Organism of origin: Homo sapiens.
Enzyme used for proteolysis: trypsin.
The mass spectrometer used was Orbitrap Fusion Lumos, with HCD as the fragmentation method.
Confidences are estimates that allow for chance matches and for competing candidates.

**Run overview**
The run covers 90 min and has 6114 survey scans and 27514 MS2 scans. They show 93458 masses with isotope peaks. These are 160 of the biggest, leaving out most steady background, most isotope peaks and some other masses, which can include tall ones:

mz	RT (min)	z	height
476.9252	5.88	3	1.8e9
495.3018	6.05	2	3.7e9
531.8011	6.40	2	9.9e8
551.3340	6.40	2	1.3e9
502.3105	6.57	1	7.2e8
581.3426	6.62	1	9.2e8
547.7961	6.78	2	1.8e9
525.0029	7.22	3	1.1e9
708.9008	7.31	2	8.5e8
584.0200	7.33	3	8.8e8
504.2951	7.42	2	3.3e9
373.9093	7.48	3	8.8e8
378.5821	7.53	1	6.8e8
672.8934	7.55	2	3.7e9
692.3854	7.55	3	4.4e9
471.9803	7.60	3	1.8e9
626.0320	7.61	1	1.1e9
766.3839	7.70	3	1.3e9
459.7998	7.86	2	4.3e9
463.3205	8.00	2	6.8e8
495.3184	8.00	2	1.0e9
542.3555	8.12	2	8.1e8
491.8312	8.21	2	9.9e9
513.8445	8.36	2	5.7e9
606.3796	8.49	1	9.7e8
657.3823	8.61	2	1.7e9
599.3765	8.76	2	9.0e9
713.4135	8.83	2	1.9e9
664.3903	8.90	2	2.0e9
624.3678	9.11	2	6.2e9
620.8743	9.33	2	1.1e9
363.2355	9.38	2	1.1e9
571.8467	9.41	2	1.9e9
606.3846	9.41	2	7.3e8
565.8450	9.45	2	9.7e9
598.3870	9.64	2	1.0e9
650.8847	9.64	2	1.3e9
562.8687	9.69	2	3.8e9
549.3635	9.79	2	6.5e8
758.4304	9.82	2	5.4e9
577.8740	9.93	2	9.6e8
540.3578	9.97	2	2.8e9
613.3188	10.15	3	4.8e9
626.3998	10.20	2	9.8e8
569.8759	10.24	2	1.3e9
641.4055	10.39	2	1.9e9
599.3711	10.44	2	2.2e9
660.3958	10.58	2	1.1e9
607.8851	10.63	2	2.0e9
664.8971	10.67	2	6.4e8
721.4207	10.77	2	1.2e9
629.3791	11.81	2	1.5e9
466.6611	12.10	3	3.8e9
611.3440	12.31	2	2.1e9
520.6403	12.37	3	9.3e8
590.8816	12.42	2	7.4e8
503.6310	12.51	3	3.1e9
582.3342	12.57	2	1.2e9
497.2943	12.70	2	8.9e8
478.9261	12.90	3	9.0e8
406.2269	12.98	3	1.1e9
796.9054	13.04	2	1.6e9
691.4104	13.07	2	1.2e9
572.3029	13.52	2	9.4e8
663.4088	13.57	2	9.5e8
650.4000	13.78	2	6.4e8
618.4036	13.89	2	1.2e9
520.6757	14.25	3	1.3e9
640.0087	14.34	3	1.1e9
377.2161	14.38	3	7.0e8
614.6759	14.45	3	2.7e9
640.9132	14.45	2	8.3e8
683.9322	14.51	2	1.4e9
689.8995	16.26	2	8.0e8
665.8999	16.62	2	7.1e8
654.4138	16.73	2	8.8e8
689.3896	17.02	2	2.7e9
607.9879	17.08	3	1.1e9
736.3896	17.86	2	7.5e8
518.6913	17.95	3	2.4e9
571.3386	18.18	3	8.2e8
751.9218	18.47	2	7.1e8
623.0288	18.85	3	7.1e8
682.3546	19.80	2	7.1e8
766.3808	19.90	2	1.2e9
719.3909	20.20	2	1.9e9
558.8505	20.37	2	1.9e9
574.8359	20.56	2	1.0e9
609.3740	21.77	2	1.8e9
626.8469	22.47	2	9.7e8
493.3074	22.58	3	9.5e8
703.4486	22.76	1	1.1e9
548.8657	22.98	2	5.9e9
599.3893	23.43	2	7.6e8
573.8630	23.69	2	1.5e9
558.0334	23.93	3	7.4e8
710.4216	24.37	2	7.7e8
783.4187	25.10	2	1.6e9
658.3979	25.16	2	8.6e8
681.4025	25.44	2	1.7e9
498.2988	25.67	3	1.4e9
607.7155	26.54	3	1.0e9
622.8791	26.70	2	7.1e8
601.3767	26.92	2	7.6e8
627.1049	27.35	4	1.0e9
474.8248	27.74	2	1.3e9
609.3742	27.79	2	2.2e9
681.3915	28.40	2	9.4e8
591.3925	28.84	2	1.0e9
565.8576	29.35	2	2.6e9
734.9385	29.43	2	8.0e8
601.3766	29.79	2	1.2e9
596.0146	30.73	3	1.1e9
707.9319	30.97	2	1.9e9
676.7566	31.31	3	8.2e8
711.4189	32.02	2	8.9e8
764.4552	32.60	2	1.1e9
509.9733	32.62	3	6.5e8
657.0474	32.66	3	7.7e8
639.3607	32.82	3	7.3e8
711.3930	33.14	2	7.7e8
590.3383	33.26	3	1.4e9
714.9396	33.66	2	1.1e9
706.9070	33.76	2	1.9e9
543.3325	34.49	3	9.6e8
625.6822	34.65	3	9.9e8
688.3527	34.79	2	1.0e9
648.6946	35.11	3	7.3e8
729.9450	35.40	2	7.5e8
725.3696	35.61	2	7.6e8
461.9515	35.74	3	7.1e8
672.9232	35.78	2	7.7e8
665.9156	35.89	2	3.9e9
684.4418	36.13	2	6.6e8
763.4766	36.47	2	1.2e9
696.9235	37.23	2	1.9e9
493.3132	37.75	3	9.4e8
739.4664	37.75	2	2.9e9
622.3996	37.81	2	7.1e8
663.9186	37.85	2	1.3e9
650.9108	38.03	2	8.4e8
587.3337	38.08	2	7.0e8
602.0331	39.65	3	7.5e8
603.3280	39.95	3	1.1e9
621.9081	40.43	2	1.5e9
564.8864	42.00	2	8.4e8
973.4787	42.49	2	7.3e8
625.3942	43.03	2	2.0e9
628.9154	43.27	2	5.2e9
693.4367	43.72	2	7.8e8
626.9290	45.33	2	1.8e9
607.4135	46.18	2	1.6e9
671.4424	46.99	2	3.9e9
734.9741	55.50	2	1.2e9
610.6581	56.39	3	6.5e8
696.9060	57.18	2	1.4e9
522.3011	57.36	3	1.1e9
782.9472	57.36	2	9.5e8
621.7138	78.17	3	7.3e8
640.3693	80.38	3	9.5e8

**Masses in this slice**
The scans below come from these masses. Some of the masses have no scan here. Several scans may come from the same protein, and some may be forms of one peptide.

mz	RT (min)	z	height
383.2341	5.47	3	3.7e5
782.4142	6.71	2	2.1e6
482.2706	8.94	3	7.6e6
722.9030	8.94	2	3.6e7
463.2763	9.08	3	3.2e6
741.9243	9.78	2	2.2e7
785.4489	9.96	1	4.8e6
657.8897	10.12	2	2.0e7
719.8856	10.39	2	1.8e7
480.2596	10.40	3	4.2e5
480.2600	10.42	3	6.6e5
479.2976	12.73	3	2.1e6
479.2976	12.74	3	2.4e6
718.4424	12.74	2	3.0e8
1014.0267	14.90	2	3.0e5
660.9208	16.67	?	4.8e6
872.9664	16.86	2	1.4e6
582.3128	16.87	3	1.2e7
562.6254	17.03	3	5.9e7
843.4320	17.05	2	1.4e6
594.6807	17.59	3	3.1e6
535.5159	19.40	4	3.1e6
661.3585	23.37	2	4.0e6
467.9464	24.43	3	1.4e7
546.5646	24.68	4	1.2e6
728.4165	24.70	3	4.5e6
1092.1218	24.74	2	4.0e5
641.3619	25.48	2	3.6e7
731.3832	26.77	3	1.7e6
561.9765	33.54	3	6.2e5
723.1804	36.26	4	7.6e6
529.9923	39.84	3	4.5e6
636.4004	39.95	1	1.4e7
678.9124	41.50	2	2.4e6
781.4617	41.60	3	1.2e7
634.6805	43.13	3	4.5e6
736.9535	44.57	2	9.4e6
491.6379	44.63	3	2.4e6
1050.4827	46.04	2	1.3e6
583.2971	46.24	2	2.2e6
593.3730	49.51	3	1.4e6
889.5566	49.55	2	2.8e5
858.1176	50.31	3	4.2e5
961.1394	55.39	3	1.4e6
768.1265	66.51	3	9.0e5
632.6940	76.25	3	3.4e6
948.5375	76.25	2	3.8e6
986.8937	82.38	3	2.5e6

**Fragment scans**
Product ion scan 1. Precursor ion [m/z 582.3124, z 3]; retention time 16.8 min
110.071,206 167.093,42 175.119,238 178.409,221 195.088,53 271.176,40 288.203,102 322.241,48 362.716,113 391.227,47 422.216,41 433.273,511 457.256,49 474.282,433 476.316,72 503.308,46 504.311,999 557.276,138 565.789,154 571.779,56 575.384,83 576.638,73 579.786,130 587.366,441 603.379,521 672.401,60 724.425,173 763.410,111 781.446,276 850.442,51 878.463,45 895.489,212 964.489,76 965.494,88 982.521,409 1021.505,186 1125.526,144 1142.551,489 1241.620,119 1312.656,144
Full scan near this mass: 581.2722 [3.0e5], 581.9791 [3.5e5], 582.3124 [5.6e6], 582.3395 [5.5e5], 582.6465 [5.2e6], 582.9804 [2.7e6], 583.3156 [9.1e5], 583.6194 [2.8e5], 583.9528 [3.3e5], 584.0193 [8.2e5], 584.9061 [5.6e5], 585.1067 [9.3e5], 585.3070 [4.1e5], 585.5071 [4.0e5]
Explained peaks: 175.119 y1 +R; 288.203 y2 +L; 474.282 y3 +W; 587.366 y4 +I; 724.425 y5 +H; 362.716 y5(2+); 781.446 y6 +G; 391.227 y6(2+); 895.489 y7 +N; 982.521 y8 +S; 1142.551 y9 +C(cam); 571.779 y9(2+); 1241.620 y10 +V; 1312.656 y11 +A; 433.273 b1 +(tmtpro)-Q; 504.311 b2 +A; 603.379 b3 +V; 763.410 b4 +C(cam); 850.442 b5 +S; 964.489 b6 +N; 1021.505 b7 +G; 579.786 b8(2+) +H; 271.176 y2-NH3; 457.256 y3-NH3; 878.463 y7-NH3; 965.494 y8-NH3; 1125.526 y9-NH3; 476.316 a2; 575.384 a3; 576.638 precursor-NH3(3+); 167.093 GH-CO internal; 195.088 GH internal; 422.216 NGHI internal; 110.071 H immonium
Sequence: (tmtpro)-QAVC(cam)SNGHIWLR
Certainty: confident, 99%
From: General transcription factor 3C polypeptide 4 (GTF3C4, Q9UKN8)

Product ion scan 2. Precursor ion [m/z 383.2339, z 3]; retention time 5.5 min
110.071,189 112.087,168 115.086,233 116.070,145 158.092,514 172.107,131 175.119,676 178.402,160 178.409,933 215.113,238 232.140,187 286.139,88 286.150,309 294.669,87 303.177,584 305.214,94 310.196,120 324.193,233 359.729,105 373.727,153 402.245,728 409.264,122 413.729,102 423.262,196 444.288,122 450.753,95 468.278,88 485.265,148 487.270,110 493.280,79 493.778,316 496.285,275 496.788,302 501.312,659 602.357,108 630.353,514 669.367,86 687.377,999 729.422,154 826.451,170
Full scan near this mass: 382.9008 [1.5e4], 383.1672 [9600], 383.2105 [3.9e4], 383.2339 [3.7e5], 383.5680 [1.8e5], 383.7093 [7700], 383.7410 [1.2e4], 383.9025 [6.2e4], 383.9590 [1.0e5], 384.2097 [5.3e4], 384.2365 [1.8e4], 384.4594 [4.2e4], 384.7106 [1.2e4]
Explained peaks: 175.119 y1 +R; 232.140 y2 +G; 303.177 y3 +A; 402.245 y4 +V; 501.312 y5 +V; 630.353 y6 +E; 687.377 y7 +G; 324.193 b3(2+) +(tmtpro)-RGE; 373.727 b4(2+) +V; 423.262 b5(2+) +V; 158.092 y1-NH3; 215.113 y2-NH3; 286.150 y3-NH3; 669.367 y7-H2O; 729.422 b4-NH3; 286.139 GEV internal; 112.087 R-NH3 immonium; 305.214 whole tag
Sequence: (tmtpro)-RGEVVAGR
Certainty: confident, 99%
From: 2-oxoglutarate and iron-dependent oxygenase domain-containing protein 3 (OGFOD3, Q6PK18)

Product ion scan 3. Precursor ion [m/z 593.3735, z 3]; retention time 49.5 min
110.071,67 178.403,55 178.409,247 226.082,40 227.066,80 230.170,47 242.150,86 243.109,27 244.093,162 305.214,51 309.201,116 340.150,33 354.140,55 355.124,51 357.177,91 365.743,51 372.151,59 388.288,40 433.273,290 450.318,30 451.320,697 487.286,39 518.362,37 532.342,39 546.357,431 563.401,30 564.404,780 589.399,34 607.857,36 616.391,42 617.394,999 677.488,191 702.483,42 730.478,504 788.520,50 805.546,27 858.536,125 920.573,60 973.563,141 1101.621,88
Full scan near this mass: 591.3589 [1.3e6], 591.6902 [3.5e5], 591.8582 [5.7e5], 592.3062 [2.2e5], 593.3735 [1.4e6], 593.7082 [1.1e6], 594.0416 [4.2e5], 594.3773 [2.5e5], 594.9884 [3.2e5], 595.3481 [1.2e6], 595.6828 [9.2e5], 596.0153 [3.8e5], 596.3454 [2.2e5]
Explained peaks: 451.320 y1 +K(tmtpro); 564.404 y2 +L; 677.488 y3 +L; 805.546 y4 +Q; 920.573 y5 +D; 433.273 b1 +(tmtpro)-Q; 546.357 b2 +I; 617.394 b3 +A; 730.478 b4 +L; 858.536 b5 +Q; 973.563 b6 +D; 1101.621 b7 +Q; 788.520 y4-NH3; 518.362 a2; 589.399 a3; 702.483 a4; 242.150 LQ internal; 244.093 QD internal; 357.177 LQD internal; 372.151 QDQ internal; 305.214 whole tag
Sequence: (tmtpro)-QIALQDQLLK(tmtpro)
Certainty: confident, 99%
From: Thyroid receptor-interacting protein 11 (TRIP11, Q15643)

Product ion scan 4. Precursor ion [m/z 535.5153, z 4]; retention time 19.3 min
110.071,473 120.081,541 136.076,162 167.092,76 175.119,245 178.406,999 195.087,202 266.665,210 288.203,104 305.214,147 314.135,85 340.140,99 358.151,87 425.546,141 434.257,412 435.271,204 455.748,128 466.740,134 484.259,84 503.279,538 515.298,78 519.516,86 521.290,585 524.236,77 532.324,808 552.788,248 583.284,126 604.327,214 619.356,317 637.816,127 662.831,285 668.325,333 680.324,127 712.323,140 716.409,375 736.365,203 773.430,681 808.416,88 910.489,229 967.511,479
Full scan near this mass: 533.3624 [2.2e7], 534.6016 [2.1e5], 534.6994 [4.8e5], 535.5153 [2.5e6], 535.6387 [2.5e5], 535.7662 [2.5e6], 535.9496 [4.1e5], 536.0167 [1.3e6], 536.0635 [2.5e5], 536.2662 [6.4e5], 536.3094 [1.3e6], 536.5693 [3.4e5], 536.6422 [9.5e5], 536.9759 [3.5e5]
Explained peaks: 175.119 y1 +R; 288.203 y2 +L; 435.271 y3 +F; 532.324 y4 +P; 266.665 y4(2+); 619.356 y5 +S; 716.409 y6 +P; 773.430 y7 +G; 910.489 y8 +H; 455.748 y8(2+); 967.511 y9 +G; 484.259 y9(2+); 552.788 y10(2+) +H; 662.831 y12(2+) +GY; 736.365 y13(2+) +F; 434.257 b1 +(tmtpro)-E; 521.290 b2 +S; 668.325 b3 +M(ox); 712.323 b10(2+); 515.298 y4-NH3; 503.279 b2-H2O; 604.327 b3-CH4SO; 808.416 b5-CH4SO; 519.516 precursor-CH4SO(4+); 167.092 HG-CO internal; 195.087 HG internal; 358.151 GYH internal; 110.071 H immonium; 120.081 F immonium; 136.076 Y immonium; 305.214 whole tag
Sequence: (tmtpro)-ESM(ox)FGYHGHGPSPFLR
Certainty: confident, 99%
From: DNA polymerase delta catalytic subunit (POLD1, P28340)

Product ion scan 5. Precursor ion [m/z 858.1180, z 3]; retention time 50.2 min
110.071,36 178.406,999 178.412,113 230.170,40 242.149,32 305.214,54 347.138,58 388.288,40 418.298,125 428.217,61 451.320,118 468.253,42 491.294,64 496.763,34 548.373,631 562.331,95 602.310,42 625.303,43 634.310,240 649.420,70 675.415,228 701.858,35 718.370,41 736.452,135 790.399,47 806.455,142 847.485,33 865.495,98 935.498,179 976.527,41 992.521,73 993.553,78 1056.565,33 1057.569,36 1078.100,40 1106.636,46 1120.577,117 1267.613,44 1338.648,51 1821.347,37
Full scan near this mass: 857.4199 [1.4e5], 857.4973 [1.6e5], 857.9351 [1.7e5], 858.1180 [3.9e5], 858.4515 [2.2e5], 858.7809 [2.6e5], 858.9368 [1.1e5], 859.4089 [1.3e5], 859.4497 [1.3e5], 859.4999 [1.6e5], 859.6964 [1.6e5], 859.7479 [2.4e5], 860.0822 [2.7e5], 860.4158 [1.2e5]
Explained peaks: 451.320 y1 +K(tmtpro); 548.373 y2 +P; 649.420 y3 +T; 736.452 y4 +S; 865.495 y5 +E; 993.553 y6 +Q; 1106.636 y7 +L; 491.294 b1 +(tmtpro)-W; 562.331 b2 +A; 675.415 b3 +L; 806.455 b4 +M; 935.498 b5 +E; 992.521 b6 +G; 1120.577 b7 +Q; 1267.613 b8 +M(ox); 1338.648 b9 +A; 847.485 y5-H2O; 976.527 y6-NH3; 718.370 y10-NH3(2+); 242.149 QL internal; 347.138 QM(ox)A internal; 305.214 whole tag
Sequence: (tmtpro)-WALMEGQM(ox)AQLQESTPK(tmtpro)
Certainty: confident, 99%
From: Protein FAM234B (FAM234B, A2RU67)

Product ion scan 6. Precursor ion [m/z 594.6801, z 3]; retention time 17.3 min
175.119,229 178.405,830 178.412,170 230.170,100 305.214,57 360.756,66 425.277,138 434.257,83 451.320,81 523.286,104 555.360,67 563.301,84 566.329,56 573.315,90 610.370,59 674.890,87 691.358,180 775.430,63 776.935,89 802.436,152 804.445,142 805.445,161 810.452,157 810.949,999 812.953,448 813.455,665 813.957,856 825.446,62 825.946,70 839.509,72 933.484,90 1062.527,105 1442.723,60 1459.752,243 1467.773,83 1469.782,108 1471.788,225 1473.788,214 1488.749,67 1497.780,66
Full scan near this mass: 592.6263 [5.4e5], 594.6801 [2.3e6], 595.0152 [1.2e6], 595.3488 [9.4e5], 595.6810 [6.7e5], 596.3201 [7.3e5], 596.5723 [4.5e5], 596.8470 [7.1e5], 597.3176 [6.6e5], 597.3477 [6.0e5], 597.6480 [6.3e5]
Explained peaks: 175.119 y1 +R; 360.756 y3(2+) +LK(tmtpro); 425.277 y4(2+) +E; 610.370 y7(2+) +QIE; 674.890 y8(2+) +E; 434.257 b1 +(tmtpro)-E; 563.301 b2 +E; 691.358 b3 +Q; 804.445 b4 +I; 933.484 b5 +E; 1062.527 b6 +E; 305.214 whole tag
Sequence: (tmtpro)-EEQIEELK(tmtpro)R
Certainty: confident, 99%
From: Thyroid receptor-interacting protein 11 (TRIP11, Q15643)

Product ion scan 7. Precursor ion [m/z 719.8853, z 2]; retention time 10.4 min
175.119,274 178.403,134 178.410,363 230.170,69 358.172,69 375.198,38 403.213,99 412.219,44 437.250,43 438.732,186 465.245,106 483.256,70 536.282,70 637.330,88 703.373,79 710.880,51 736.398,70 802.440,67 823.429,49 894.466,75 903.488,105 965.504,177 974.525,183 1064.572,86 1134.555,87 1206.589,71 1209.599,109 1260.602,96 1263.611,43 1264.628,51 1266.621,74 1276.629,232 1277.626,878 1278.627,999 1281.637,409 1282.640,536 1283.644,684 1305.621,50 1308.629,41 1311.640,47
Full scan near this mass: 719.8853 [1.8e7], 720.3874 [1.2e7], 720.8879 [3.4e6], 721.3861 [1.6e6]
Explained peaks: 175.119 y1 +R; 375.198 y3 +AE; 703.373 y7; 802.440 y8 +V; 903.488 y9 +T; 974.525 y10 +A; 465.245 b1 +(tmtpro)-C(cam); 536.282 b2 +A; 637.330 b3 +T; 736.398 b4 +V; 823.429 b5 +S; 894.466 b6 +A; 965.504 b7 +A; 1064.572 b8 +V; 358.172 y3-NH3; 437.250 a1; 710.880 precursor-H2O(2+)
Sequence: (tmtpro)-C(cam)ATVSAAVAER
Certainty: confident, 99%
From: Testis-specific Y-encoded-like protein 1 (TSPYL1, Q9H0U9)

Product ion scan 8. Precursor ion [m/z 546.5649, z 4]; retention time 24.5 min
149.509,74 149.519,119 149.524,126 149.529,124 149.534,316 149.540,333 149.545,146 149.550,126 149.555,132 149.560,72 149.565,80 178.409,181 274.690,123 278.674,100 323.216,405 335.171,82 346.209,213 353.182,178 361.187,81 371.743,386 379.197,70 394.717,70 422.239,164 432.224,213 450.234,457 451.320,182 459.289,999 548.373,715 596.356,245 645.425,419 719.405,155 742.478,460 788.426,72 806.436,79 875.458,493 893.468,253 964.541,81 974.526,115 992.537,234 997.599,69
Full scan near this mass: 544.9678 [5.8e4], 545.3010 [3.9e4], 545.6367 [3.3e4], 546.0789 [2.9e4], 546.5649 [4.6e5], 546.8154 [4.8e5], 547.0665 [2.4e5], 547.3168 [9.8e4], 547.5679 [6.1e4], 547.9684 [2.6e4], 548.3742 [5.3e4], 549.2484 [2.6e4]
Explained peaks: 451.320 y1 +K(tmtpro); 548.373 y2 +P; 274.690 y2(2+); 645.425 y3 +P; 323.216 y3(2+); 742.478 y4 +P; 371.743 y4(2+); 997.599 y7 +PSA; 596.356 y9(2+) +PP; 459.289 b2 +(tmtpro)-PG; 719.405 b4 +PY; 806.436 b5 +S; 893.468 b6 +S; 992.537 b7 +V; 788.426 b5-H2O; 875.458 b6-H2O; 974.526 b7-H2O; 964.541 a7; 353.182 PPSA internal; 379.197 PPPS internal; 450.234 PPPSA internal
Sequence: (tmtpro)-PGPYSSVPPPSAPPPK(tmtpro)
Certainty: confident, 99%
From: Nucleolar and coiled-body phosphoprotein 1 (NOLC1, Q14978)

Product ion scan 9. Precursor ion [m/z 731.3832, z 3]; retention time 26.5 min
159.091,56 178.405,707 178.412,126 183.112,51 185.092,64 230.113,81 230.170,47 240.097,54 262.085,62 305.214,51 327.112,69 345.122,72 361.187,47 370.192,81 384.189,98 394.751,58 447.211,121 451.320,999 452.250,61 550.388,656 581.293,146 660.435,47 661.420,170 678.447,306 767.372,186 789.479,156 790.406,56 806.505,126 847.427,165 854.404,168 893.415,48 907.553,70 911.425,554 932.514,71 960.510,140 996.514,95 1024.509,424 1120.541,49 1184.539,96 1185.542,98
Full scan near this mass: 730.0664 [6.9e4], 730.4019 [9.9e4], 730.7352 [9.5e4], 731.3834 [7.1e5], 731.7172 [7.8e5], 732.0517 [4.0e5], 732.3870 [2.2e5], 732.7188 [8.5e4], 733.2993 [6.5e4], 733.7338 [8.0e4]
Explained peaks: 451.320 y1 +K(tmtpro); 550.388 y2 +V; 678.447 y3 +Q; 806.505 y4 +Q; 907.553 y5 +T; 452.250 b1 +(tmtpro)-M(ox); 581.293 b2 +E; 767.372 b3 +W; 854.404 b4 +S; 911.425 b5 +G; 1024.509 b6 +I; 1184.539 b7 +C(cam); 660.435 y3-H2O; 661.420 y3-NH3; 789.479 y4-NH3; 790.406 b4-CH4SO; 847.427 b5-CH4SO; 893.415 b5-H2O; 960.510 b6-CH4SO; 1120.541 b7-CH4SO; 996.514 a6; 230.113 TQ internal; 262.085 C(cam)T internal; 159.091 W immonium; 305.214 whole tag; 1185.542 b7+i
Sequence: (tmtpro)-M(ox)EWSGIC(cam)TTQQVK(tmtpro)
Certainty: confident, 99%
From: General transcription factor 3C polypeptide 4 (GTF3C4, Q9UKN8)

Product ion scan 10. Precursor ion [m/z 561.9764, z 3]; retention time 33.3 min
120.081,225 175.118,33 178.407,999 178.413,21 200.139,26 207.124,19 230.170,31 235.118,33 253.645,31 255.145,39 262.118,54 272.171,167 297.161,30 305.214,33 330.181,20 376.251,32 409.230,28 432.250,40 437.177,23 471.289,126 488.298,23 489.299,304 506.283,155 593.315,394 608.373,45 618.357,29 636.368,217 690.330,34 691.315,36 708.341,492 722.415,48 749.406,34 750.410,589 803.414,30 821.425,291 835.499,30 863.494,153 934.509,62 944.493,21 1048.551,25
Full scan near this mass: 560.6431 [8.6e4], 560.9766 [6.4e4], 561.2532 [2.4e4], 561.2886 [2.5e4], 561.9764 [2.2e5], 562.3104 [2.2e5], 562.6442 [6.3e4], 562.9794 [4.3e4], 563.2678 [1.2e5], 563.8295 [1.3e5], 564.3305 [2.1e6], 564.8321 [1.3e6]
Explained peaks: 175.118 y1 +R; 272.171 y2 +P; 409.230 y3 +H; 506.283 y4 +P; 253.645 y4(2+); 593.315 y5 +S; 297.161 y5(2+); 708.341 y6 +D; 821.425 y7 +L; 934.509 y8 +L; 1048.551 y9 +N; 489.299 b2 +(tmtpro)-PS; 636.368 b3 +F; 750.410 b4 +N; 863.494 b5 +L; 255.145 y2-NH3; 690.330 y6-H2O; 691.315 y6-NH3; 803.414 y7-H2O; 471.289 b2-H2O; 618.357 b3-H2O; 608.373 a3; 722.415 a4; 835.499 a5; 207.124 PH-CO internal; 235.118 PH internal; 262.118 FN internal; 437.177 DSPH internal; 120.081 F immonium; 305.214 whole tag
Sequence: (tmtpro)-PSFNLLDSPHPR
Certainty: confident, 99%
From: Phosphorylase b kinase regulatory subunit alpha, skeletal muscle isoform (PHKA1, P46020)

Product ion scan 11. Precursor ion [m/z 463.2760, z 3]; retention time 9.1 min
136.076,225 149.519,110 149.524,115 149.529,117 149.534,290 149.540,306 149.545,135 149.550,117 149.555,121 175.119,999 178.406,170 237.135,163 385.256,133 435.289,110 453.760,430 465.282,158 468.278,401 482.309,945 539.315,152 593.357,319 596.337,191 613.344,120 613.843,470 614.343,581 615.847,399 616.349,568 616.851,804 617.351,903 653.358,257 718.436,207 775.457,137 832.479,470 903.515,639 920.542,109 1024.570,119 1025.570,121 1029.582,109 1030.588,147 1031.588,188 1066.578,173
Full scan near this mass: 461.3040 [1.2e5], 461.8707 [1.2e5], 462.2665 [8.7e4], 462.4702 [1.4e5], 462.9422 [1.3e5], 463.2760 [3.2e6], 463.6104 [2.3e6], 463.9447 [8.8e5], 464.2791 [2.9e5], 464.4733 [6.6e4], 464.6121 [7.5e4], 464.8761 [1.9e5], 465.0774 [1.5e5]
Explained peaks: 175.119 y1 +R; 385.256 y3 +PI; 482.309 y4 +P; 920.542 y9; 468.278 b1 +(tmtpro)-Y; 539.315 b2 +A; 596.337 b3 +G; 653.358 b4 +G; 453.760 b6(2+) +PR; 465.282 y4-NH3; 718.436 y6-NH3; 775.457 y7-NH3; 832.479 y8-NH3; 903.515 y9-NH3; 136.076 Y immonium
Sequence: (tmtpro)-YAGGPRPPIR
Certainty: confident, 99%
From: Single-stranded DNA-binding protein 3 (SSBP3, Q9BWW4)

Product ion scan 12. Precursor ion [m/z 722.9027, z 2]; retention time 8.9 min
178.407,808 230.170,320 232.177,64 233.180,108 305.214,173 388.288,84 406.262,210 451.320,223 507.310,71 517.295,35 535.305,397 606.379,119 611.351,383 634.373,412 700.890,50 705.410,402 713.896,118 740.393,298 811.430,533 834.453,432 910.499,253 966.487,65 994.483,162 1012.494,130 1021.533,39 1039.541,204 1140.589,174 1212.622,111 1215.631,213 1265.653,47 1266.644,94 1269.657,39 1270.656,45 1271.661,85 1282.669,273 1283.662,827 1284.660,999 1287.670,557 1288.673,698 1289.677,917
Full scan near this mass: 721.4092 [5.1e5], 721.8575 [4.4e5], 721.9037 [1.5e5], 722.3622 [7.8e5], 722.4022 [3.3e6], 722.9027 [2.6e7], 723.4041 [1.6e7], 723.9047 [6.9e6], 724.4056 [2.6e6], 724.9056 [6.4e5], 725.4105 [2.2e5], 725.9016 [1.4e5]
Explained peaks: 451.320 y1 +K(tmtpro); 611.351 y2 +C(cam); 740.393 y3 +E; 811.430 y4 +A; 910.499 y5 +V; 1039.541 y6 +E; 406.262 b1 +(tmtpro)-T; 535.305 b2 +E; 634.373 b3 +V; 705.410 b4 +A; 834.453 b5 +E; 994.483 b6 +C(cam); 1021.533 y6-H2O; 517.295 b2-H2O; 507.310 a2; 606.379 a3; 966.487 a6; 713.896 precursor-H2O(2+); 305.214 whole tag
Sequence: (tmtpro)-TEVAEC(cam)K(tmtpro)
Certainty: confident, 99%
From: General transcription factor 3C polypeptide 4 (GTF3C4, Q9UKN8)

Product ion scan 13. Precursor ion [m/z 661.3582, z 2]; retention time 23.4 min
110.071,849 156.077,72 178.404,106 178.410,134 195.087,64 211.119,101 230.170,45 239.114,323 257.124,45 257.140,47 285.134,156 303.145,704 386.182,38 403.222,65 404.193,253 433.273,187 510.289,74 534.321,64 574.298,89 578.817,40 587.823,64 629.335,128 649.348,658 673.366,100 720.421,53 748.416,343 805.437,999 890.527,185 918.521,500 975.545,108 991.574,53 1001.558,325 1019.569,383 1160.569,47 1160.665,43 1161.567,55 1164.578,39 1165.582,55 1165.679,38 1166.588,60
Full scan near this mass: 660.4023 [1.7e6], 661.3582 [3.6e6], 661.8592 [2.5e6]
Explained peaks: 303.145 y2 +HF; 404.193 y3 +T; 574.298 y5 +GI; 673.366 y6 +V; 433.273 b1 +(tmtpro)-Q; 534.321 b2 +T; 649.348 b3 +D; 748.416 b4 +V; 805.437 b5 +G; 918.521 b6 +I; 1019.569 b7 +T; 578.817 b8(2+) +H; 285.134 y2-H2O; 386.182 y3-H2O; 1001.558 b7-H2O; 720.421 a4; 890.527 a6; 991.574 a7; 211.119 TH-CO internal; 239.114 TH internal; 110.071 H immonium
Sequence: (tmtpro)-QTDVGITHF
Certainty: confident, 99%
From: Pre-mRNA-processing-splicing factor 8 (PRPF8, Q6P2Q9)

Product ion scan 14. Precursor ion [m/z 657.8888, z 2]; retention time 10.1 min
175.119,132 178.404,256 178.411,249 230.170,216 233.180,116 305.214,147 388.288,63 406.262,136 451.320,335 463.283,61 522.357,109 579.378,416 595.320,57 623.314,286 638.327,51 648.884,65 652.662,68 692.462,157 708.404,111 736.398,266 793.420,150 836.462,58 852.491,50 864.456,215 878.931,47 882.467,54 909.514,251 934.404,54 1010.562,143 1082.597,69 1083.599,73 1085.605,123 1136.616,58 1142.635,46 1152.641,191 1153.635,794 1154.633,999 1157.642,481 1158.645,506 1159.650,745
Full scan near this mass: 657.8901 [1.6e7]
Explained peaks: 451.320 y1 +K(tmtpro); 522.357 y2 +A; 579.378 y3 +G; 692.462 y4 +I; 852.491 y5 +C(cam); 909.514 y6 +G; 406.262 b1 +(tmtpro)-T; 463.283 b2 +G; 623.314 b3 +C(cam); 736.398 b4 +I; 793.420 b5 +G; 864.456 b6 +A; 595.320 a3; 708.404 a4; 836.462 a6; 648.884 precursor-H2O(2+); 305.214 whole tag
Sequence: (tmtpro)-TGC(cam)IGAK(tmtpro)
Certainty: confident, 99%
From: Large ribosomal subunit protein uL5 (RPL11, P62913)

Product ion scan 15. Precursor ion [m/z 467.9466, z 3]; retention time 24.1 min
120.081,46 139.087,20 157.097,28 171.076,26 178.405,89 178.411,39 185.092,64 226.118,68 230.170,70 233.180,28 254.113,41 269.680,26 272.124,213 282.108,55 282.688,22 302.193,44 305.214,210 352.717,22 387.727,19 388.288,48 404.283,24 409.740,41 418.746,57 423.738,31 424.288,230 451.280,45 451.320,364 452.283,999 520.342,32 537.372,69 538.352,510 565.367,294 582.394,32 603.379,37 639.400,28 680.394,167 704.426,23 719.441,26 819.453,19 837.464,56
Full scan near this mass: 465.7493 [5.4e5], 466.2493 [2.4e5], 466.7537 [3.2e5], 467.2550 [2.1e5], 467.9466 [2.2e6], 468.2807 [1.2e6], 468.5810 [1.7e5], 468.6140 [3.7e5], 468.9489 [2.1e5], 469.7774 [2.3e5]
Explained peaks: none
Sequence: unassigned

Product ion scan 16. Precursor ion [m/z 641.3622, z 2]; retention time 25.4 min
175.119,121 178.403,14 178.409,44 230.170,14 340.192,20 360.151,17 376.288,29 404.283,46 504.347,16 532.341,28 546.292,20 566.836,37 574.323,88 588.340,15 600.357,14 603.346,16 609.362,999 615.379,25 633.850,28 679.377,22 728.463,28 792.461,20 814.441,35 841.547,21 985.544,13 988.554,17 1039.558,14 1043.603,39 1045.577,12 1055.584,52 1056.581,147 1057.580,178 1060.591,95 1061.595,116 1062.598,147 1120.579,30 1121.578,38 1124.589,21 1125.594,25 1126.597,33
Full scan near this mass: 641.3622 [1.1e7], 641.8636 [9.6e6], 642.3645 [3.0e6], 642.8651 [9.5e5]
Explained peaks: 175.119 y1 +R; 603.346 y5; 404.283 b1 +(tmtpro)-V; 532.341 b2 +Q; 679.377 b3 +M(ox); 792.461 b4 +L; 360.151 y3-NH3; 814.441 y7-CH4SO; 615.379 b3-CH4SO; 728.463 b4-CH4SO; 841.547 b5-CH4SO; 1043.603 b7-CH4SO; 376.288 a1; 504.347 a2; 609.362 precursor-CH4SO(2+)
Sequence: (tmtpro)-VQM(ox)LLSDR
Certainty: probable, 90%
From: Pre-mRNA-processing-splicing factor 8 (PRPF8, Q6P2Q9)

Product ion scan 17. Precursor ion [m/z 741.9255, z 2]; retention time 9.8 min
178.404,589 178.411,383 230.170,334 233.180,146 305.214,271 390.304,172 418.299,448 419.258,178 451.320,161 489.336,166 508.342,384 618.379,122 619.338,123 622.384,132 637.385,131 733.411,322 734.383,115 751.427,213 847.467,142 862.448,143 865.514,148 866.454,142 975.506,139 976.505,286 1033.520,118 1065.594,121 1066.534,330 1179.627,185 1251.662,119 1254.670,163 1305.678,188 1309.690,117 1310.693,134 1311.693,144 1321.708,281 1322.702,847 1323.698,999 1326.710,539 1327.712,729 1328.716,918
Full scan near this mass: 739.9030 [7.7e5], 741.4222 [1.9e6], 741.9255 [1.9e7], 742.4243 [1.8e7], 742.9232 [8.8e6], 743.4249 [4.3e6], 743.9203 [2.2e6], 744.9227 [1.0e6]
Explained peaks: 451.320 y1 +K(tmtpro); 508.342 y2 +G; 637.385 y3 +E; 419.258 b1 +(tmtpro)-N; 619.338 b3 +AE; 975.506 b6 +NLE; 733.411 precursor-NH3(2+); 305.214 whole tag
Sequence: (tmtpro)-NAENLEGK(tmtpro)
Certainty: probable, 90%
From: Thyroid receptor-interacting protein 11 (TRIP11, Q15643)

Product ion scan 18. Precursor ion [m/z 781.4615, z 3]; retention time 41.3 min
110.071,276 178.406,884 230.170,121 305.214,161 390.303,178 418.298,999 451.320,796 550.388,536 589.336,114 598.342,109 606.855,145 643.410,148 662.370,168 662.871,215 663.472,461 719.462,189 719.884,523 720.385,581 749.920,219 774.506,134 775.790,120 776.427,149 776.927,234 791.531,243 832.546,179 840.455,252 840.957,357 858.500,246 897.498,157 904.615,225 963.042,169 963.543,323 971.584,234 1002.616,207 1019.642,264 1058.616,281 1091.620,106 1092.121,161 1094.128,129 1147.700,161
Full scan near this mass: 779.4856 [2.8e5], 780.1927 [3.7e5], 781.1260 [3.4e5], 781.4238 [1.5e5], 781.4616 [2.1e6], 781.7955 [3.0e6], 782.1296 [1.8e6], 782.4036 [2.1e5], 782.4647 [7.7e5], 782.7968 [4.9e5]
Explained peaks: 451.320 y1 +K(tmtpro); 550.388 y2 +V; 663.472 y3 +L; 791.531 y4 +Q; 904.615 y5 +L; 1019.642 y6 +D; 1147.700 y7 +Q; 963.042 y14(2+); 418.298 b1 +(tmtpro)-L; 643.410 b3 +PQ; 858.500 b5 +SQ; 971.584 b6 +L; 1058.616 b7 +S; 598.342 b8(2+) +H; 662.370 b9(2+) +Q; 719.884 b10(2+) +D; 776.427 b11(2+) +L; 840.455 b12(2+) +Q; 774.506 y4-NH3; 1002.616 y6-NH3; 589.336 b8-H2O(2+); 390.303 a1; 775.790 precursor-NH3(3+); 110.071 H immonium; 305.214 whole tag; 662.871 b9(2+)+i; 720.385 b10(2+)+i; 776.927 b11(2+)+i; 840.957 b12(2+)+i; 963.543 y14(2+)+i
Sequence: (tmtpro)-LPQSQLSHQDLQLVK(tmtpro)
Certainty: confident, 99%
From: Ribosomal protein S6 kinase alpha-1 (RPS6KA1, Q15418)

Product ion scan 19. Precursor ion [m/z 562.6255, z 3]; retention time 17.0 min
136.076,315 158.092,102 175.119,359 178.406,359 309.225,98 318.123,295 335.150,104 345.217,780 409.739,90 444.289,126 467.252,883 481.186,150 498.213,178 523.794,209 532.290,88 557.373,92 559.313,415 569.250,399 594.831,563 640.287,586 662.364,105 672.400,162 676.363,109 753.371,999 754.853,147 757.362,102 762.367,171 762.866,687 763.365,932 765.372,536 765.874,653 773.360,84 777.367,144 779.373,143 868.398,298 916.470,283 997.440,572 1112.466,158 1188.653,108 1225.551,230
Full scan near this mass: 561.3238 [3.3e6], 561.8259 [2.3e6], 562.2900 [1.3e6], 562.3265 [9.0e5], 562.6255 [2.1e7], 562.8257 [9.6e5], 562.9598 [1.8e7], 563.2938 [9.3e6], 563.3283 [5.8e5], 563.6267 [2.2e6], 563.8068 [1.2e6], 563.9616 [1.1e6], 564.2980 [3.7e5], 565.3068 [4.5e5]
Explained peaks: 175.119 y1 +R; 335.150 y2 +C(cam); 498.213 y3 +Y; 569.250 y4 +A; 640.287 y5 +A; 753.371 y6 +L; 868.398 y7 +D; 997.440 y8 +E; 1112.466 y9 +D; 1225.551 y10 +L; 345.217 b3(2+) +(tmtpro)-RLD; 409.739 b4(2+) +E; 467.252 b5(2+) +D; 523.794 b6(2+) +L; 559.313 b7(2+) +A; 1188.653 b8 +A; 594.831 b8(2+); 676.363 b9(2+) +Y; 158.092 y1-NH3; 318.123 y2-NH3; 481.186 y3-NH3; 557.373 b2-NH3; 672.400 b3-NH3; 916.470 b5-NH3; 136.076 Y immonium
Sequence: (tmtpro)-RLDEDLAAYC(cam)R
Certainty: confident, 99%
From: 2',3'-cyclic-nucleotide 3'-phosphodiesterase (CNP, P09543)

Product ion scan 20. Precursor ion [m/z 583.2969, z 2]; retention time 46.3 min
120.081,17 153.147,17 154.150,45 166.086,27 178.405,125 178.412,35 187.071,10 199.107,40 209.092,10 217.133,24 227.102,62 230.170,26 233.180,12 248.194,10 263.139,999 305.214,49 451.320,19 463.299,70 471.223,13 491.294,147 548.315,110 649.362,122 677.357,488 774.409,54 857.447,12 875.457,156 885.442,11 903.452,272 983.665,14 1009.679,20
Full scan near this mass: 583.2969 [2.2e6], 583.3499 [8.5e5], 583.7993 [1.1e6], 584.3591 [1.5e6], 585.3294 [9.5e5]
Explained peaks: 166.086 y1 +F; 263.139 y2 +P; 491.294 b1 +(tmtpro)-W; 548.315 b2 +G; 677.357 b3 +E; 774.409 b4 +P; 903.452 b5 +E; 471.223 y4-H2O; 885.442 b5-H2O; 463.299 a1; 649.362 a3; 875.457 a5; 187.071 GE internal; 199.107 EP-CO internal; 209.092 EP-H2O internal; 227.102 EP internal; 120.081 F immonium; 305.214 whole tag
Sequence: (tmtpro)-WGEPEPF
Certainty: confident, 99%
From: DNA polymerase delta catalytic subunit (POLD1, P28340)

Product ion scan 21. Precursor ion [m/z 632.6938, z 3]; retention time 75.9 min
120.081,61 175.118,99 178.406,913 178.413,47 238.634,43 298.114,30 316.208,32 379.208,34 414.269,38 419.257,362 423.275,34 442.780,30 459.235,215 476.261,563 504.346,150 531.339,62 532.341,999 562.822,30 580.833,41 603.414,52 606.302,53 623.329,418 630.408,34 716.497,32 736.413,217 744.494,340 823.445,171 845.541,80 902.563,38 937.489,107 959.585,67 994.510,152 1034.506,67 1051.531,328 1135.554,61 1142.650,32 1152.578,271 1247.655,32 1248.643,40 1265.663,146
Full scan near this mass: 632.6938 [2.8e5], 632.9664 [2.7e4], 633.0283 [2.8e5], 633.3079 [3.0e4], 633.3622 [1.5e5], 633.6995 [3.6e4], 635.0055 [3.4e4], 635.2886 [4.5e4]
Explained peaks: 175.118 y1 +R; 379.208 y3 +GF; 476.261 y4 +P; 238.634 y4(2+); 623.329 y5 +F; 736.413 y6 +L; 823.445 y7 +S; 937.489 y8 +N; 994.510 y9 +G; 1051.531 y10 +G; 1152.578 y11 +T; 1265.663 y12 +L; 419.257 b1 +(tmtpro)-N; 532.341 b2 +I; 744.494 b4 +VL; 845.541 b5 +T; 902.563 b6 +G; 959.585 b7 +G; 459.235 y4-NH3; 606.302 y5-NH3; 1034.506 y10-NH3; 1135.554 y11-NH3; 1247.655 y12-H2O; 1248.643 y12-NH3; 1142.650 b9-H2O; 504.346 a2; 603.414 a3; 716.497 a4; 120.081 F immonium
Sequence: (tmtpro)-NIVLTGGNSLFPGFR
Certainty: confident, 99%
From: Actin-related protein 6 (ACTR6, Q9GZN1)

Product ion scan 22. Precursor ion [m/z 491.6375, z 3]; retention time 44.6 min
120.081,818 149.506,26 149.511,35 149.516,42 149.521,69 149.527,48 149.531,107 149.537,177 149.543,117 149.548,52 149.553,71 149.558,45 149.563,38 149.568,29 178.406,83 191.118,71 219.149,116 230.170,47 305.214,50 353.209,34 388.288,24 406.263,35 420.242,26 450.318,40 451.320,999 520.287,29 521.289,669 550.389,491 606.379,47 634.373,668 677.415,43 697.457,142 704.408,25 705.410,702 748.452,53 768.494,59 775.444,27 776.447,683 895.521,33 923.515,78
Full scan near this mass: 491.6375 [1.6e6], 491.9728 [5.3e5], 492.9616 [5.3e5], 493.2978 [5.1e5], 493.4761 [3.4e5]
Explained peaks: 451.320 y1 +K(tmtpro); 550.389 y2 +V; 697.457 y3 +F; 768.494 y4 +A; 406.263 b1 +(tmtpro)-T; 521.289 b2 +D; 634.373 b3 +I; 705.410 b4 +A; 776.447 b5 +A; 923.515 b6 +F; 606.379 a3; 677.415 a4; 748.452 a5; 895.521 a6; 120.081 F immonium; 305.214 whole tag
Sequence: (tmtpro)-TDIAAFVK(tmtpro)
Certainty: confident, 99%
From: Dual specificity mitogen-activated protein kinase kinase 3 (MAP2K3, P46734)

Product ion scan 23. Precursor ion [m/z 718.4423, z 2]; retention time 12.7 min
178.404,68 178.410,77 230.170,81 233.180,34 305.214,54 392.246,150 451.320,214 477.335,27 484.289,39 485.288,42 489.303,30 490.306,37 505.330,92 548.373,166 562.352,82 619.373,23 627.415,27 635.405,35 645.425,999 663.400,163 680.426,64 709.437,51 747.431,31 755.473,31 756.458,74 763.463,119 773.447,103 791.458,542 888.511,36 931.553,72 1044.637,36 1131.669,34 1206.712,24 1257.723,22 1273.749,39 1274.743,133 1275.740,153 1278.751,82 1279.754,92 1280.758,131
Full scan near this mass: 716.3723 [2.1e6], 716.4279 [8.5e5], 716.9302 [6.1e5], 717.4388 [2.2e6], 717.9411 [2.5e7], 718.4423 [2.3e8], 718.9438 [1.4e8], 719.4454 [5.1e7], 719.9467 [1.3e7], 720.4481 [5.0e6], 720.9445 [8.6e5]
Explained peaks: 451.320 y1 +K(tmtpro); 548.373 y2 +P; 645.425 y3 +P; 931.553 y6 +GTQ; 1044.637 y7 +L; 392.246 b1 +(tmtpro)-S; 505.330 b2 +L; 562.352 b3 +G; 663.400 b4 +T; 791.458 b5 +Q; 888.511 b6 +P; 627.415 y3-H2O; 755.473 y4-H2O; 756.458 y4-NH3; 773.447 b5-H2O; 477.335 a2; 635.405 a4; 763.463 a5; 709.437 precursor-H2O(2+); 305.214 whole tag
Sequence: (tmtpro)-SLGTQPPK(tmtpro)
Certainty: confident, 99%
From: Nucleolar and coiled-body phosphoprotein 1 (NOLC1, Q14978)

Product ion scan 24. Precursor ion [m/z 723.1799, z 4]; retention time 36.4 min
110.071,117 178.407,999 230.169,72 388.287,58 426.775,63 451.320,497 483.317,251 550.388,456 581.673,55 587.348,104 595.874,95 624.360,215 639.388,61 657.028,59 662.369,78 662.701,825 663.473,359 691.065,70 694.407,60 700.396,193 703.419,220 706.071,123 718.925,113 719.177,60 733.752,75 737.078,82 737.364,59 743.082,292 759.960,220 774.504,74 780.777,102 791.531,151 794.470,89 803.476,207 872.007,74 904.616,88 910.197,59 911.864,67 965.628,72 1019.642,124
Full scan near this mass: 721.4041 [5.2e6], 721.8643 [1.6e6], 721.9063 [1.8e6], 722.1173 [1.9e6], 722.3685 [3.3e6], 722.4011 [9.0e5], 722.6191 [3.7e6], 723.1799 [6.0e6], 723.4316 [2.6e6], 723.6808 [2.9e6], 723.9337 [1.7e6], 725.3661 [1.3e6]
Against scan 18, the neutral mass is about 547.33 Da heavier. The peaks in common include scan 18's y1, y2, y3, y4, y5 and y6. Moved by the same mass, divided by the ion's charge: that scan's b1 to 965.628 (b3 here), b8(2+) to 872.007 (b10(2+) here).
Explained peaks: 451.320 y1 +K(tmtpro); 550.388 y2 +V; 663.473 y3 +L; 791.531 y4 +Q; 904.616 y5 +L; 1019.642 y6 +D; 426.775 b2(2+) +(tmtpro)-DK(tmtpro); 965.628 b3 +L; 483.317 b3(2+); 595.874 b5(2+) +PQ; 639.388 b6(2+) +S; 703.419 b7(2+) +Q; 759.960 b8(2+) +L; 803.476 b9(2+) +S; 872.007 b10(2+) +H; 581.673 b10(3+); 624.360 b11(3+) +Q; 662.701 b12(3+) +D; 700.396 b13(3+) +L; 743.082 b14(3+) +Q; 780.777 b15(3+) +L; 774.504 y4-NH3; 694.407 b7-H2O(2+); 794.470 b9-H2O(2+); 718.925 precursor-NH3(4+); 110.071 H immonium; 719.177 precursor-NH3(4+)+i
Sequence: (tmtpro)-DK(tmtpro)LPQSQLSHQDLQLVK(tmtpro)
Certainty: confident, 99%
From: Ribosomal protein S6 kinase alpha-1 (RPS6KA1, Q15418)

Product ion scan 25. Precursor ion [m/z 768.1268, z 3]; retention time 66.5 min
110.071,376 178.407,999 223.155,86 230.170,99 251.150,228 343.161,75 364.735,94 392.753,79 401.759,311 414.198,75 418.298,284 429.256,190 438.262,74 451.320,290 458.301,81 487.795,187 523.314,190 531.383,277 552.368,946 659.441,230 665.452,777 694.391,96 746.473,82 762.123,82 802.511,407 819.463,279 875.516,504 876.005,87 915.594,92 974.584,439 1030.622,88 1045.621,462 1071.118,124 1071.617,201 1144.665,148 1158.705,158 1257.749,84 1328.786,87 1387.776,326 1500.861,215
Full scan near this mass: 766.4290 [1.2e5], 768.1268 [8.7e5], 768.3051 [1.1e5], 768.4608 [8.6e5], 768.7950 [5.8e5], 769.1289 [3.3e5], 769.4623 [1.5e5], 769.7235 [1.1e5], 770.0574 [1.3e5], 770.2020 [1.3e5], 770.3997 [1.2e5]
Explained peaks: 451.320 y1 +K(tmtpro); 552.368 y2 +T; 665.452 y3 +L; 802.511 y4 +H; 401.759 y4(2+); 915.594 y5 +L; 458.301 y5(2+); 1030.622 y6 +D; 1144.665 y7 +N; 1257.749 y8 +L; 1328.786 y9 +A; 418.298 b1 +(tmtpro)-L; 531.383 b2 +I; 659.441 b3 +Q; 746.473 b4 +S; 875.516 b5 +E; 974.584 b6 +V; 1045.621 b7 +A; 1158.705 b8 +L; 1387.776 b10 +ND; 1500.861 b11 +L; 819.463 b12(2+) +H; 876.005 b13(2+) +L; 392.753 y4-H2O(2+); 762.123 precursor-H2O(3+); 223.155 LH-CO internal; 251.150 LH internal; 343.161 LND internal; 414.198 ALND internal; 110.071 H immonium
Sequence: (tmtpro)-LIQSEVALNDLHLTK(tmtpro)
Certainty: confident, 99%
From: Thyroid receptor-interacting protein 11 (TRIP11, Q15643)

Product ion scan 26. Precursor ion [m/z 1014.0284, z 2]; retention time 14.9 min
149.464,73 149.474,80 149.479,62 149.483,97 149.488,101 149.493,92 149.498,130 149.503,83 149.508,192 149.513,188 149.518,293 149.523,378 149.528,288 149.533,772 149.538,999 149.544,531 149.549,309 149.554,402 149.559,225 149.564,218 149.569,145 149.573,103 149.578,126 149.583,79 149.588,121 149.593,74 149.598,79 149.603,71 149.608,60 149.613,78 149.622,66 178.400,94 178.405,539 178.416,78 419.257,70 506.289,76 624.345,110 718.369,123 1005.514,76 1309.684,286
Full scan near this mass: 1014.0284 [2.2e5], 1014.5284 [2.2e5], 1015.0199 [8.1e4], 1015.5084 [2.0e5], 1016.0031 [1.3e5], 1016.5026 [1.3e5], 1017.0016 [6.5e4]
Explained peaks: 624.345 y6; 1309.684 y13; 419.257 b1 +(tmtpro)-N; 506.289 b2 +S; 718.369 b4 +PN(deam); 1005.514 precursor-NH3(2+)
Sequence: (tmtpro)-NSPN(deam)NISGISNPPGTPR
Certainty: likely, 80%
From: Single-stranded DNA-binding protein 3 (SSBP3, Q9BWW4), if the peptide is right

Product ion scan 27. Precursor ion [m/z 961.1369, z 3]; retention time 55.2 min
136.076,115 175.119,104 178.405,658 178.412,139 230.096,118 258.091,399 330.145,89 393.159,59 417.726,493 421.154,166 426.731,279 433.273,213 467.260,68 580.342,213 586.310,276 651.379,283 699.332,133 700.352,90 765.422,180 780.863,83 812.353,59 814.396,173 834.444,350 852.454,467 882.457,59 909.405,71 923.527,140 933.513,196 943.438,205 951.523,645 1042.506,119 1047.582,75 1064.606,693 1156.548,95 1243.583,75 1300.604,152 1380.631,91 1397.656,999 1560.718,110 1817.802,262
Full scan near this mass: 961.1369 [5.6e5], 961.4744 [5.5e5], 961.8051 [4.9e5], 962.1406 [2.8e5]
Explained peaks: 175.119 y1 +R; 586.310 y4 +PWQ; 700.352 y5 +N; 814.396 y6 +N; 943.438 y7 +E; 1042.506 y8 +V; 1156.548 y9 +N; 1243.583 y10 +S; 1300.604 y11 +G; 1397.656 y12 +P; 699.332 y12(2+); 1560.718 y13 +Y; 780.863 y13(2+); 1817.802 y15 +PC(cam); 909.405 y15(2+); 433.273 b1 +(tmtpro)-Q; 580.342 b2 +F; 651.379 b3 +A; 765.422 b4 +N; 852.454 b5 +S; 951.523 b6 +V; 1064.606 b7 +L; 1380.631 y12-NH3; 834.444 b5-H2O; 933.513 b6-H2O; 1047.582 b7-NH3; 923.527 a6; 230.096 PC(cam)-CO internal; 258.091 PC(cam) internal; 421.154 PC(cam)Y internal; 136.076 Y immonium
Sequence: (tmtpro)-QFANSVLPC(cam)YPGSNVENNPWQR
Certainty: confident, 99%
From: E3 ubiquitin-protein ligase UBR3 (UBR3, Q6ZT12)

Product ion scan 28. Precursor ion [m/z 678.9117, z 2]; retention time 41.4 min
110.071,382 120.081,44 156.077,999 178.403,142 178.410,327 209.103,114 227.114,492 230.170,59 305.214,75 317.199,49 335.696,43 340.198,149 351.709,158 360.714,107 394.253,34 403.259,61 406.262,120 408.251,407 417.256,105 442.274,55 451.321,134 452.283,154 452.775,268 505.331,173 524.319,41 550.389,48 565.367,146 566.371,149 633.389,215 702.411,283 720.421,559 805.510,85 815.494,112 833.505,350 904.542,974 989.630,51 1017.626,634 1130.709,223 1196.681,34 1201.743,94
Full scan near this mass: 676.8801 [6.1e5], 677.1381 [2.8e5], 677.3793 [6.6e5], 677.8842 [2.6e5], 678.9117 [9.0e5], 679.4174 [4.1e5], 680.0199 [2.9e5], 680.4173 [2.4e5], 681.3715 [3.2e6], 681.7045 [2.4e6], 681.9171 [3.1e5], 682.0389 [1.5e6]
Explained peaks: 156.077 y1 +H; 227.114 y2 +A; 340.198 y3 +L; 524.319 y5 +AL; 406.262 b1 +(tmtpro)-T; 505.331 b2 +V; 633.389 b3 +Q; 720.421 b4 +S; 833.505 b5 +I; 904.542 b6 +A; 1017.626 b7 +L; 1130.709 b8 +L; 1201.743 b9 +A; 209.103 y2-H2O; 702.411 b4-H2O; 815.494 b5-H2O; 805.510 a5; 989.630 a7; 110.071 H immonium; 305.214 whole tag
Sequence: (tmtpro)-TVQSIALLAH
Certainty: confident, 99%
From: Chromatin-remodeling ATPase INO80 (INO80, Q9ULG1)

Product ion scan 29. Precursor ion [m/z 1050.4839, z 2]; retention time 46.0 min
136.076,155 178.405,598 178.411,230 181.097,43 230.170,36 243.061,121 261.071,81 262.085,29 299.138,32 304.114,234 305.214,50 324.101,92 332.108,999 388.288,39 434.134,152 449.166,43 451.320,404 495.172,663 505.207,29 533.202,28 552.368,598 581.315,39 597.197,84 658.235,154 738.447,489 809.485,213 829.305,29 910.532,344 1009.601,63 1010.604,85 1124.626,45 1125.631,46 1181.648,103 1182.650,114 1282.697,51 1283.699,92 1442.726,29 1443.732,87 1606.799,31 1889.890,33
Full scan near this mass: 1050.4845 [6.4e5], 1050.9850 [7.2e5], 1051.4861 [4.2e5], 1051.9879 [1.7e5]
Explained peaks: none
Sequence: unassigned

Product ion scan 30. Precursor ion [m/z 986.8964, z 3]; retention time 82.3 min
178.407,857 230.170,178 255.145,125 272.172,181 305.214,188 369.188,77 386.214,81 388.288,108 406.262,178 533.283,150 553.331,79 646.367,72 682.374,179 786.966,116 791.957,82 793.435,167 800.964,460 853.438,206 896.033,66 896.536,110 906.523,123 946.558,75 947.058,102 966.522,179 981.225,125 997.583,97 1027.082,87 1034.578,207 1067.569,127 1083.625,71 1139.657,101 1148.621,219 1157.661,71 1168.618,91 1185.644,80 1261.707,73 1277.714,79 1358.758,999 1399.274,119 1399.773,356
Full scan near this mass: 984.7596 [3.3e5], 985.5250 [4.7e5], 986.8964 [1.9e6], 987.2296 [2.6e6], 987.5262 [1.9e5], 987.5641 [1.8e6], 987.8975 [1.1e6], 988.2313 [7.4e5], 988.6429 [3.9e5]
Explained peaks: 272.172 y2 +PR; 386.214 y3 +N; 533.283 y4 +F; 646.367 y5 +I; 793.435 y6 +F; 906.523 y7 +I; 1034.578 y9 +GA; 1148.621 y10 +N; 1261.707 y11 +I; 1358.758 y12 +P; 896.033 y13(2+) +K(tmtpro); 946.558 y14(2+) +T; 406.262 b1 +(tmtpro)-T; 553.331 b2 +F; 682.374 b3 +E; 853.438 b5 +GN; 966.522 b6 +L; 1067.569 b7 +T; 1168.618 b8 +T; 800.964 b9(2+) +K(tmtpro); 1027.082 b14(2+); 1083.625 b15(2+) +I; 255.145 y2-NH3; 369.188 y3-NH3; 791.957 b9-H2O(2+); 981.225 precursor-NH3(3+); 305.214 whole tag; 896.536 y13(2+)+i; 947.058 y14(2+)+i
Sequence: (tmtpro)-TFEGNLTTK(tmtpro)PINGAIFIFNPR
Certainty: confident, 99%
From: Pre-mRNA-processing-splicing factor 8 (PRPF8, Q6P2Q9)

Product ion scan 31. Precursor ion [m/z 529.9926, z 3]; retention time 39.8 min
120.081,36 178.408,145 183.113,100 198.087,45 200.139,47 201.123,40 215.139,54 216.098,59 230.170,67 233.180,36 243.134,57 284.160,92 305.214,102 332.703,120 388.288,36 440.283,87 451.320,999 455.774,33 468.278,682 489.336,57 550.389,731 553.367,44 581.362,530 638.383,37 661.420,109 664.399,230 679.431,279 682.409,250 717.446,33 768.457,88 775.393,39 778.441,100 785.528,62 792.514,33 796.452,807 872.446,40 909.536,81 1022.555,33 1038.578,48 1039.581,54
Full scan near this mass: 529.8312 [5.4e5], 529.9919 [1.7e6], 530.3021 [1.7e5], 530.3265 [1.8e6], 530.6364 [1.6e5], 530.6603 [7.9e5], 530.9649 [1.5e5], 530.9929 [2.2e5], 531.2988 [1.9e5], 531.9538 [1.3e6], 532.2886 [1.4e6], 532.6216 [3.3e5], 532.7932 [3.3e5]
Explained peaks: 451.320 y1 +K(tmtpro); 550.389 y2 +V; 679.431 y3 +E; 792.514 y4 +L; 468.278 b1 +(tmtpro)-Y; 581.362 b2 +I; 682.409 b3 +T; 796.452 b4 +N; 909.536 b5 +L; 1038.578 b6 +E; 661.420 y3-H2O; 664.399 b3-H2O; 778.441 b4-H2O; 440.283 a1; 553.367 a2; 768.457 a4; 198.087 TN-H2O internal; 215.139 IT internal; 216.098 TN internal; 243.134 LE internal; 305.214 whole tag; 1039.581 b6+i
Sequence: (tmtpro)-YITNLEVK(tmtpro)
Certainty: likely, 80%
Could also be: (tmtpro)-YLTNLEVK(tmtpro) (unlikely, 20%)
From: Testis-specific Y-encoded-like protein 1 (TSPYL1, Q9H0U9) (or a close relative)

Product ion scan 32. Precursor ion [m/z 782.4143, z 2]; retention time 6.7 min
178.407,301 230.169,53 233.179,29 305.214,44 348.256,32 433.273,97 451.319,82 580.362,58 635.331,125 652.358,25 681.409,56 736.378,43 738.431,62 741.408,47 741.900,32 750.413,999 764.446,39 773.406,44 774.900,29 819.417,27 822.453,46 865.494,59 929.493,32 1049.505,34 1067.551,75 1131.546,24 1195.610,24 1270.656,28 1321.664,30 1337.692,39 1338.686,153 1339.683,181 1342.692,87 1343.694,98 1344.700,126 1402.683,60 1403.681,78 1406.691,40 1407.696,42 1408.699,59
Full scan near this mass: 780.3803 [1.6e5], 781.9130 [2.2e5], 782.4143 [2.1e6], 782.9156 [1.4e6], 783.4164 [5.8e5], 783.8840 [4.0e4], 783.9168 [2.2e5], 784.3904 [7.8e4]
Explained peaks: 451.319 y1 +K(tmtpro); 580.362 y2 +E; 681.409 y3 +T; 929.493 y5 +TM(ox); 1131.546 y7 +SD; 433.273 b1 +(tmtpro)-Q; 635.331 b3 +SD; 736.378 b4 +T; 764.446 y4-CH4SO; 865.494 y5-CH4SO; 1067.551 y7-CH4SO; 819.417 b5-CH4SO; 1049.505 b7-CH4SO; 750.413 precursor-CH4SO(2+); 773.406 precursor-H2O(2+); 305.214 whole tag
Sequence: (tmtpro)-QSDTM(ox)TEK(tmtpro)
Certainty: confident, 99%
From: Thyroid receptor-interacting protein 11 (TRIP11, Q15643)

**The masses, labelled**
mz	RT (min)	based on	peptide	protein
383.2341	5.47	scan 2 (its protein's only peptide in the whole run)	(tmtpro)-RGEVVAGR	OGFOD3 (rests on one peptide)
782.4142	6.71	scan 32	(tmtpro)-QSDTM(ox)TEK(tmtpro)	TRIP11
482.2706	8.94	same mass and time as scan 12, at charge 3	(tmtpro)-TEVAEC(cam)K(tmtpro)	GTF3C4
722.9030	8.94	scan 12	(tmtpro)-TEVAEC(cam)K(tmtpro)	GTF3C4
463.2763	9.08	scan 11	(tmtpro)-YAGGPRPPIR	SSBP3
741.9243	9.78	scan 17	(tmtpro)-NAENLEGK(tmtpro)	TRIP11
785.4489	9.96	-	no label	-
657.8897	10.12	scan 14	(tmtpro)-TGC(cam)IGAK(tmtpro)	RPL11
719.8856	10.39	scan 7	(tmtpro)-C(cam)ATVSAAVAER	TSPYL1
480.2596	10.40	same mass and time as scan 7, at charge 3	(tmtpro)-C(cam)ATVSAAVAER	TSPYL1
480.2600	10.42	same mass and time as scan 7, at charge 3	(tmtpro)-C(cam)ATVSAAVAER	TSPYL1
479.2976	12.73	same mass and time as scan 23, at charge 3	(tmtpro)-SLGTQPPK(tmtpro)	NOLC1
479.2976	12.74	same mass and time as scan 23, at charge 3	(tmtpro)-SLGTQPPK(tmtpro)	NOLC1
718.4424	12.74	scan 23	(tmtpro)-SLGTQPPK(tmtpro)	NOLC1
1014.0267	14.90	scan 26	(tmtpro)-NSPN(deam)NISGISNPPGTPR (uncertain)	SSBP3, if the peptide is right
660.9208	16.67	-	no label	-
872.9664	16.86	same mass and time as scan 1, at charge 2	(tmtpro)-QAVC(cam)SNGHIWLR	GTF3C4
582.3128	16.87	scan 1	(tmtpro)-QAVC(cam)SNGHIWLR	GTF3C4
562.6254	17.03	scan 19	(tmtpro)-RLDEDLAAYC(cam)R	CNP
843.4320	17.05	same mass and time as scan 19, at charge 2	(tmtpro)-RLDEDLAAYC(cam)R	CNP
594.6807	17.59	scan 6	(tmtpro)-EEQIEELK(tmtpro)R	TRIP11
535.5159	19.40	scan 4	(tmtpro)-ESM(ox)FGYHGHGPSPFLR	POLD1
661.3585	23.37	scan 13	(tmtpro)-QTDVGITHF	PRPF8
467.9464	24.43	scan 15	no label	-
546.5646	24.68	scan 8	(tmtpro)-PGPYSSVPPPSAPPPK(tmtpro)	NOLC1
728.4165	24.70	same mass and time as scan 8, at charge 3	(tmtpro)-PGPYSSVPPPSAPPPK(tmtpro)	NOLC1
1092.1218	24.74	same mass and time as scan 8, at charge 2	(tmtpro)-PGPYSSVPPPSAPPPK(tmtpro)	NOLC1
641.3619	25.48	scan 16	(tmtpro)-VQM(ox)LLSDR	PRPF8
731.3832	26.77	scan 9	(tmtpro)-M(ox)EWSGIC(cam)TTQQVK(tmtpro)	GTF3C4
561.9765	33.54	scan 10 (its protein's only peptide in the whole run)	(tmtpro)-PSFNLLDSPHPR	PHKA1 (rests on one peptide)
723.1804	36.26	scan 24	(tmtpro)-DK(tmtpro)LPQSQLSHQDLQLVK(tmtpro)	RPS6KA1
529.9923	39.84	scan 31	(tmtpro)-YITNLEVK(tmtpro) (I or L uncertain)	TSPYL1 (or a close relative)
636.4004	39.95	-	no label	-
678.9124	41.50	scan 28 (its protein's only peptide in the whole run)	(tmtpro)-TVQSIALLAH	INO80 (rests on one peptide)
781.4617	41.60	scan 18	(tmtpro)-LPQSQLSHQDLQLVK(tmtpro)	RPS6KA1
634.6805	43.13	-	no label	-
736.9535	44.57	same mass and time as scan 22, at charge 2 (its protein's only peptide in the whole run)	(tmtpro)-TDIAAFVK(tmtpro)	MAP2K3 (rests on one peptide)
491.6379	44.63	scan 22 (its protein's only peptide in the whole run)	(tmtpro)-TDIAAFVK(tmtpro)	MAP2K3 (rests on one peptide)
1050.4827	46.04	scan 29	no label	-
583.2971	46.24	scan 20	(tmtpro)-WGEPEPF	POLD1
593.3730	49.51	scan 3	(tmtpro)-QIALQDQLLK(tmtpro)	TRIP11
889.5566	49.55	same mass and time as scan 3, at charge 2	(tmtpro)-QIALQDQLLK(tmtpro)	TRIP11
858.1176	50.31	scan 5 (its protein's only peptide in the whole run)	(tmtpro)-WALMEGQM(ox)AQLQESTPK(tmtpro)	FAM234B (rests on one peptide)
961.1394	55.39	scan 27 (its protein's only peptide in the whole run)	(tmtpro)-QFANSVLPC(cam)YPGSNVENNPWQR	UBR3 (rests on one peptide)
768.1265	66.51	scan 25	(tmtpro)-LIQSEVALNDLHLTK(tmtpro)	TRIP11
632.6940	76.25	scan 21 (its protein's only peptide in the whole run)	(tmtpro)-NIVLTGGNSLFPGFR	ACTR6 (rests on one peptide)
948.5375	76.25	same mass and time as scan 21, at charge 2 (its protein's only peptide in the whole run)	(tmtpro)-NIVLTGGNSLFPGFR	ACTR6 (rests on one peptide)
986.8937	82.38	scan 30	(tmtpro)-TFEGNLTTK(tmtpro)PINGAIFIFNPR	PRPF8

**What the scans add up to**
- Scans 1, 9 and 12: 3 peptides of General transcription factor 3C polypeptide 4 (GTF3C4, Q9UKN8). These scans cover residues 124-130, 251-263 and 761-772 of its 822 residues.
- Scans 3, 6, 17, 25 and 32: 5 peptides of Thyroid receptor-interacting protein 11 (TRIP11, Q15643). These scans cover residues 114-123, 367-374, 564-578, 1708-1715 and 1744-1752 of its 1979 residues.
- Scans 4 and 20: 2 peptides of DNA polymerase delta catalytic subunit (POLD1, P28340). These scans cover residues 196-211 and 344-350 of its 1107 residues.
- Scans 7 and 31: 2 peptides of Testis-specific Y-encoded-like protein 1 (TSPYL1, Q9H0U9). These scans cover residues 160-170 and 303-310 of its 437 residues. 1 of the peptides could also come from a close relative.
- Scans 8 and 23: 2 peptides of Nucleolar and coiled-body phosphoprotein 1 (NOLC1, Q14978). These scans cover residues 286-301 and 303-310 of its 699 residues.
- Scans 13, 16 and 30: 3 peptides of Pre-mRNA-processing-splicing factor 8 (PRPF8, Q6P2Q9). These scans cover residues 1345-1353, 1793-1813 and 2259-2266 of its 2335 residues.
- Scans 18 and 24: 2 peptides of Ribosomal protein S6 kinase alpha-1 (RPS6KA1, Q15418). These scans cover residues 679-695 of its 735 residues.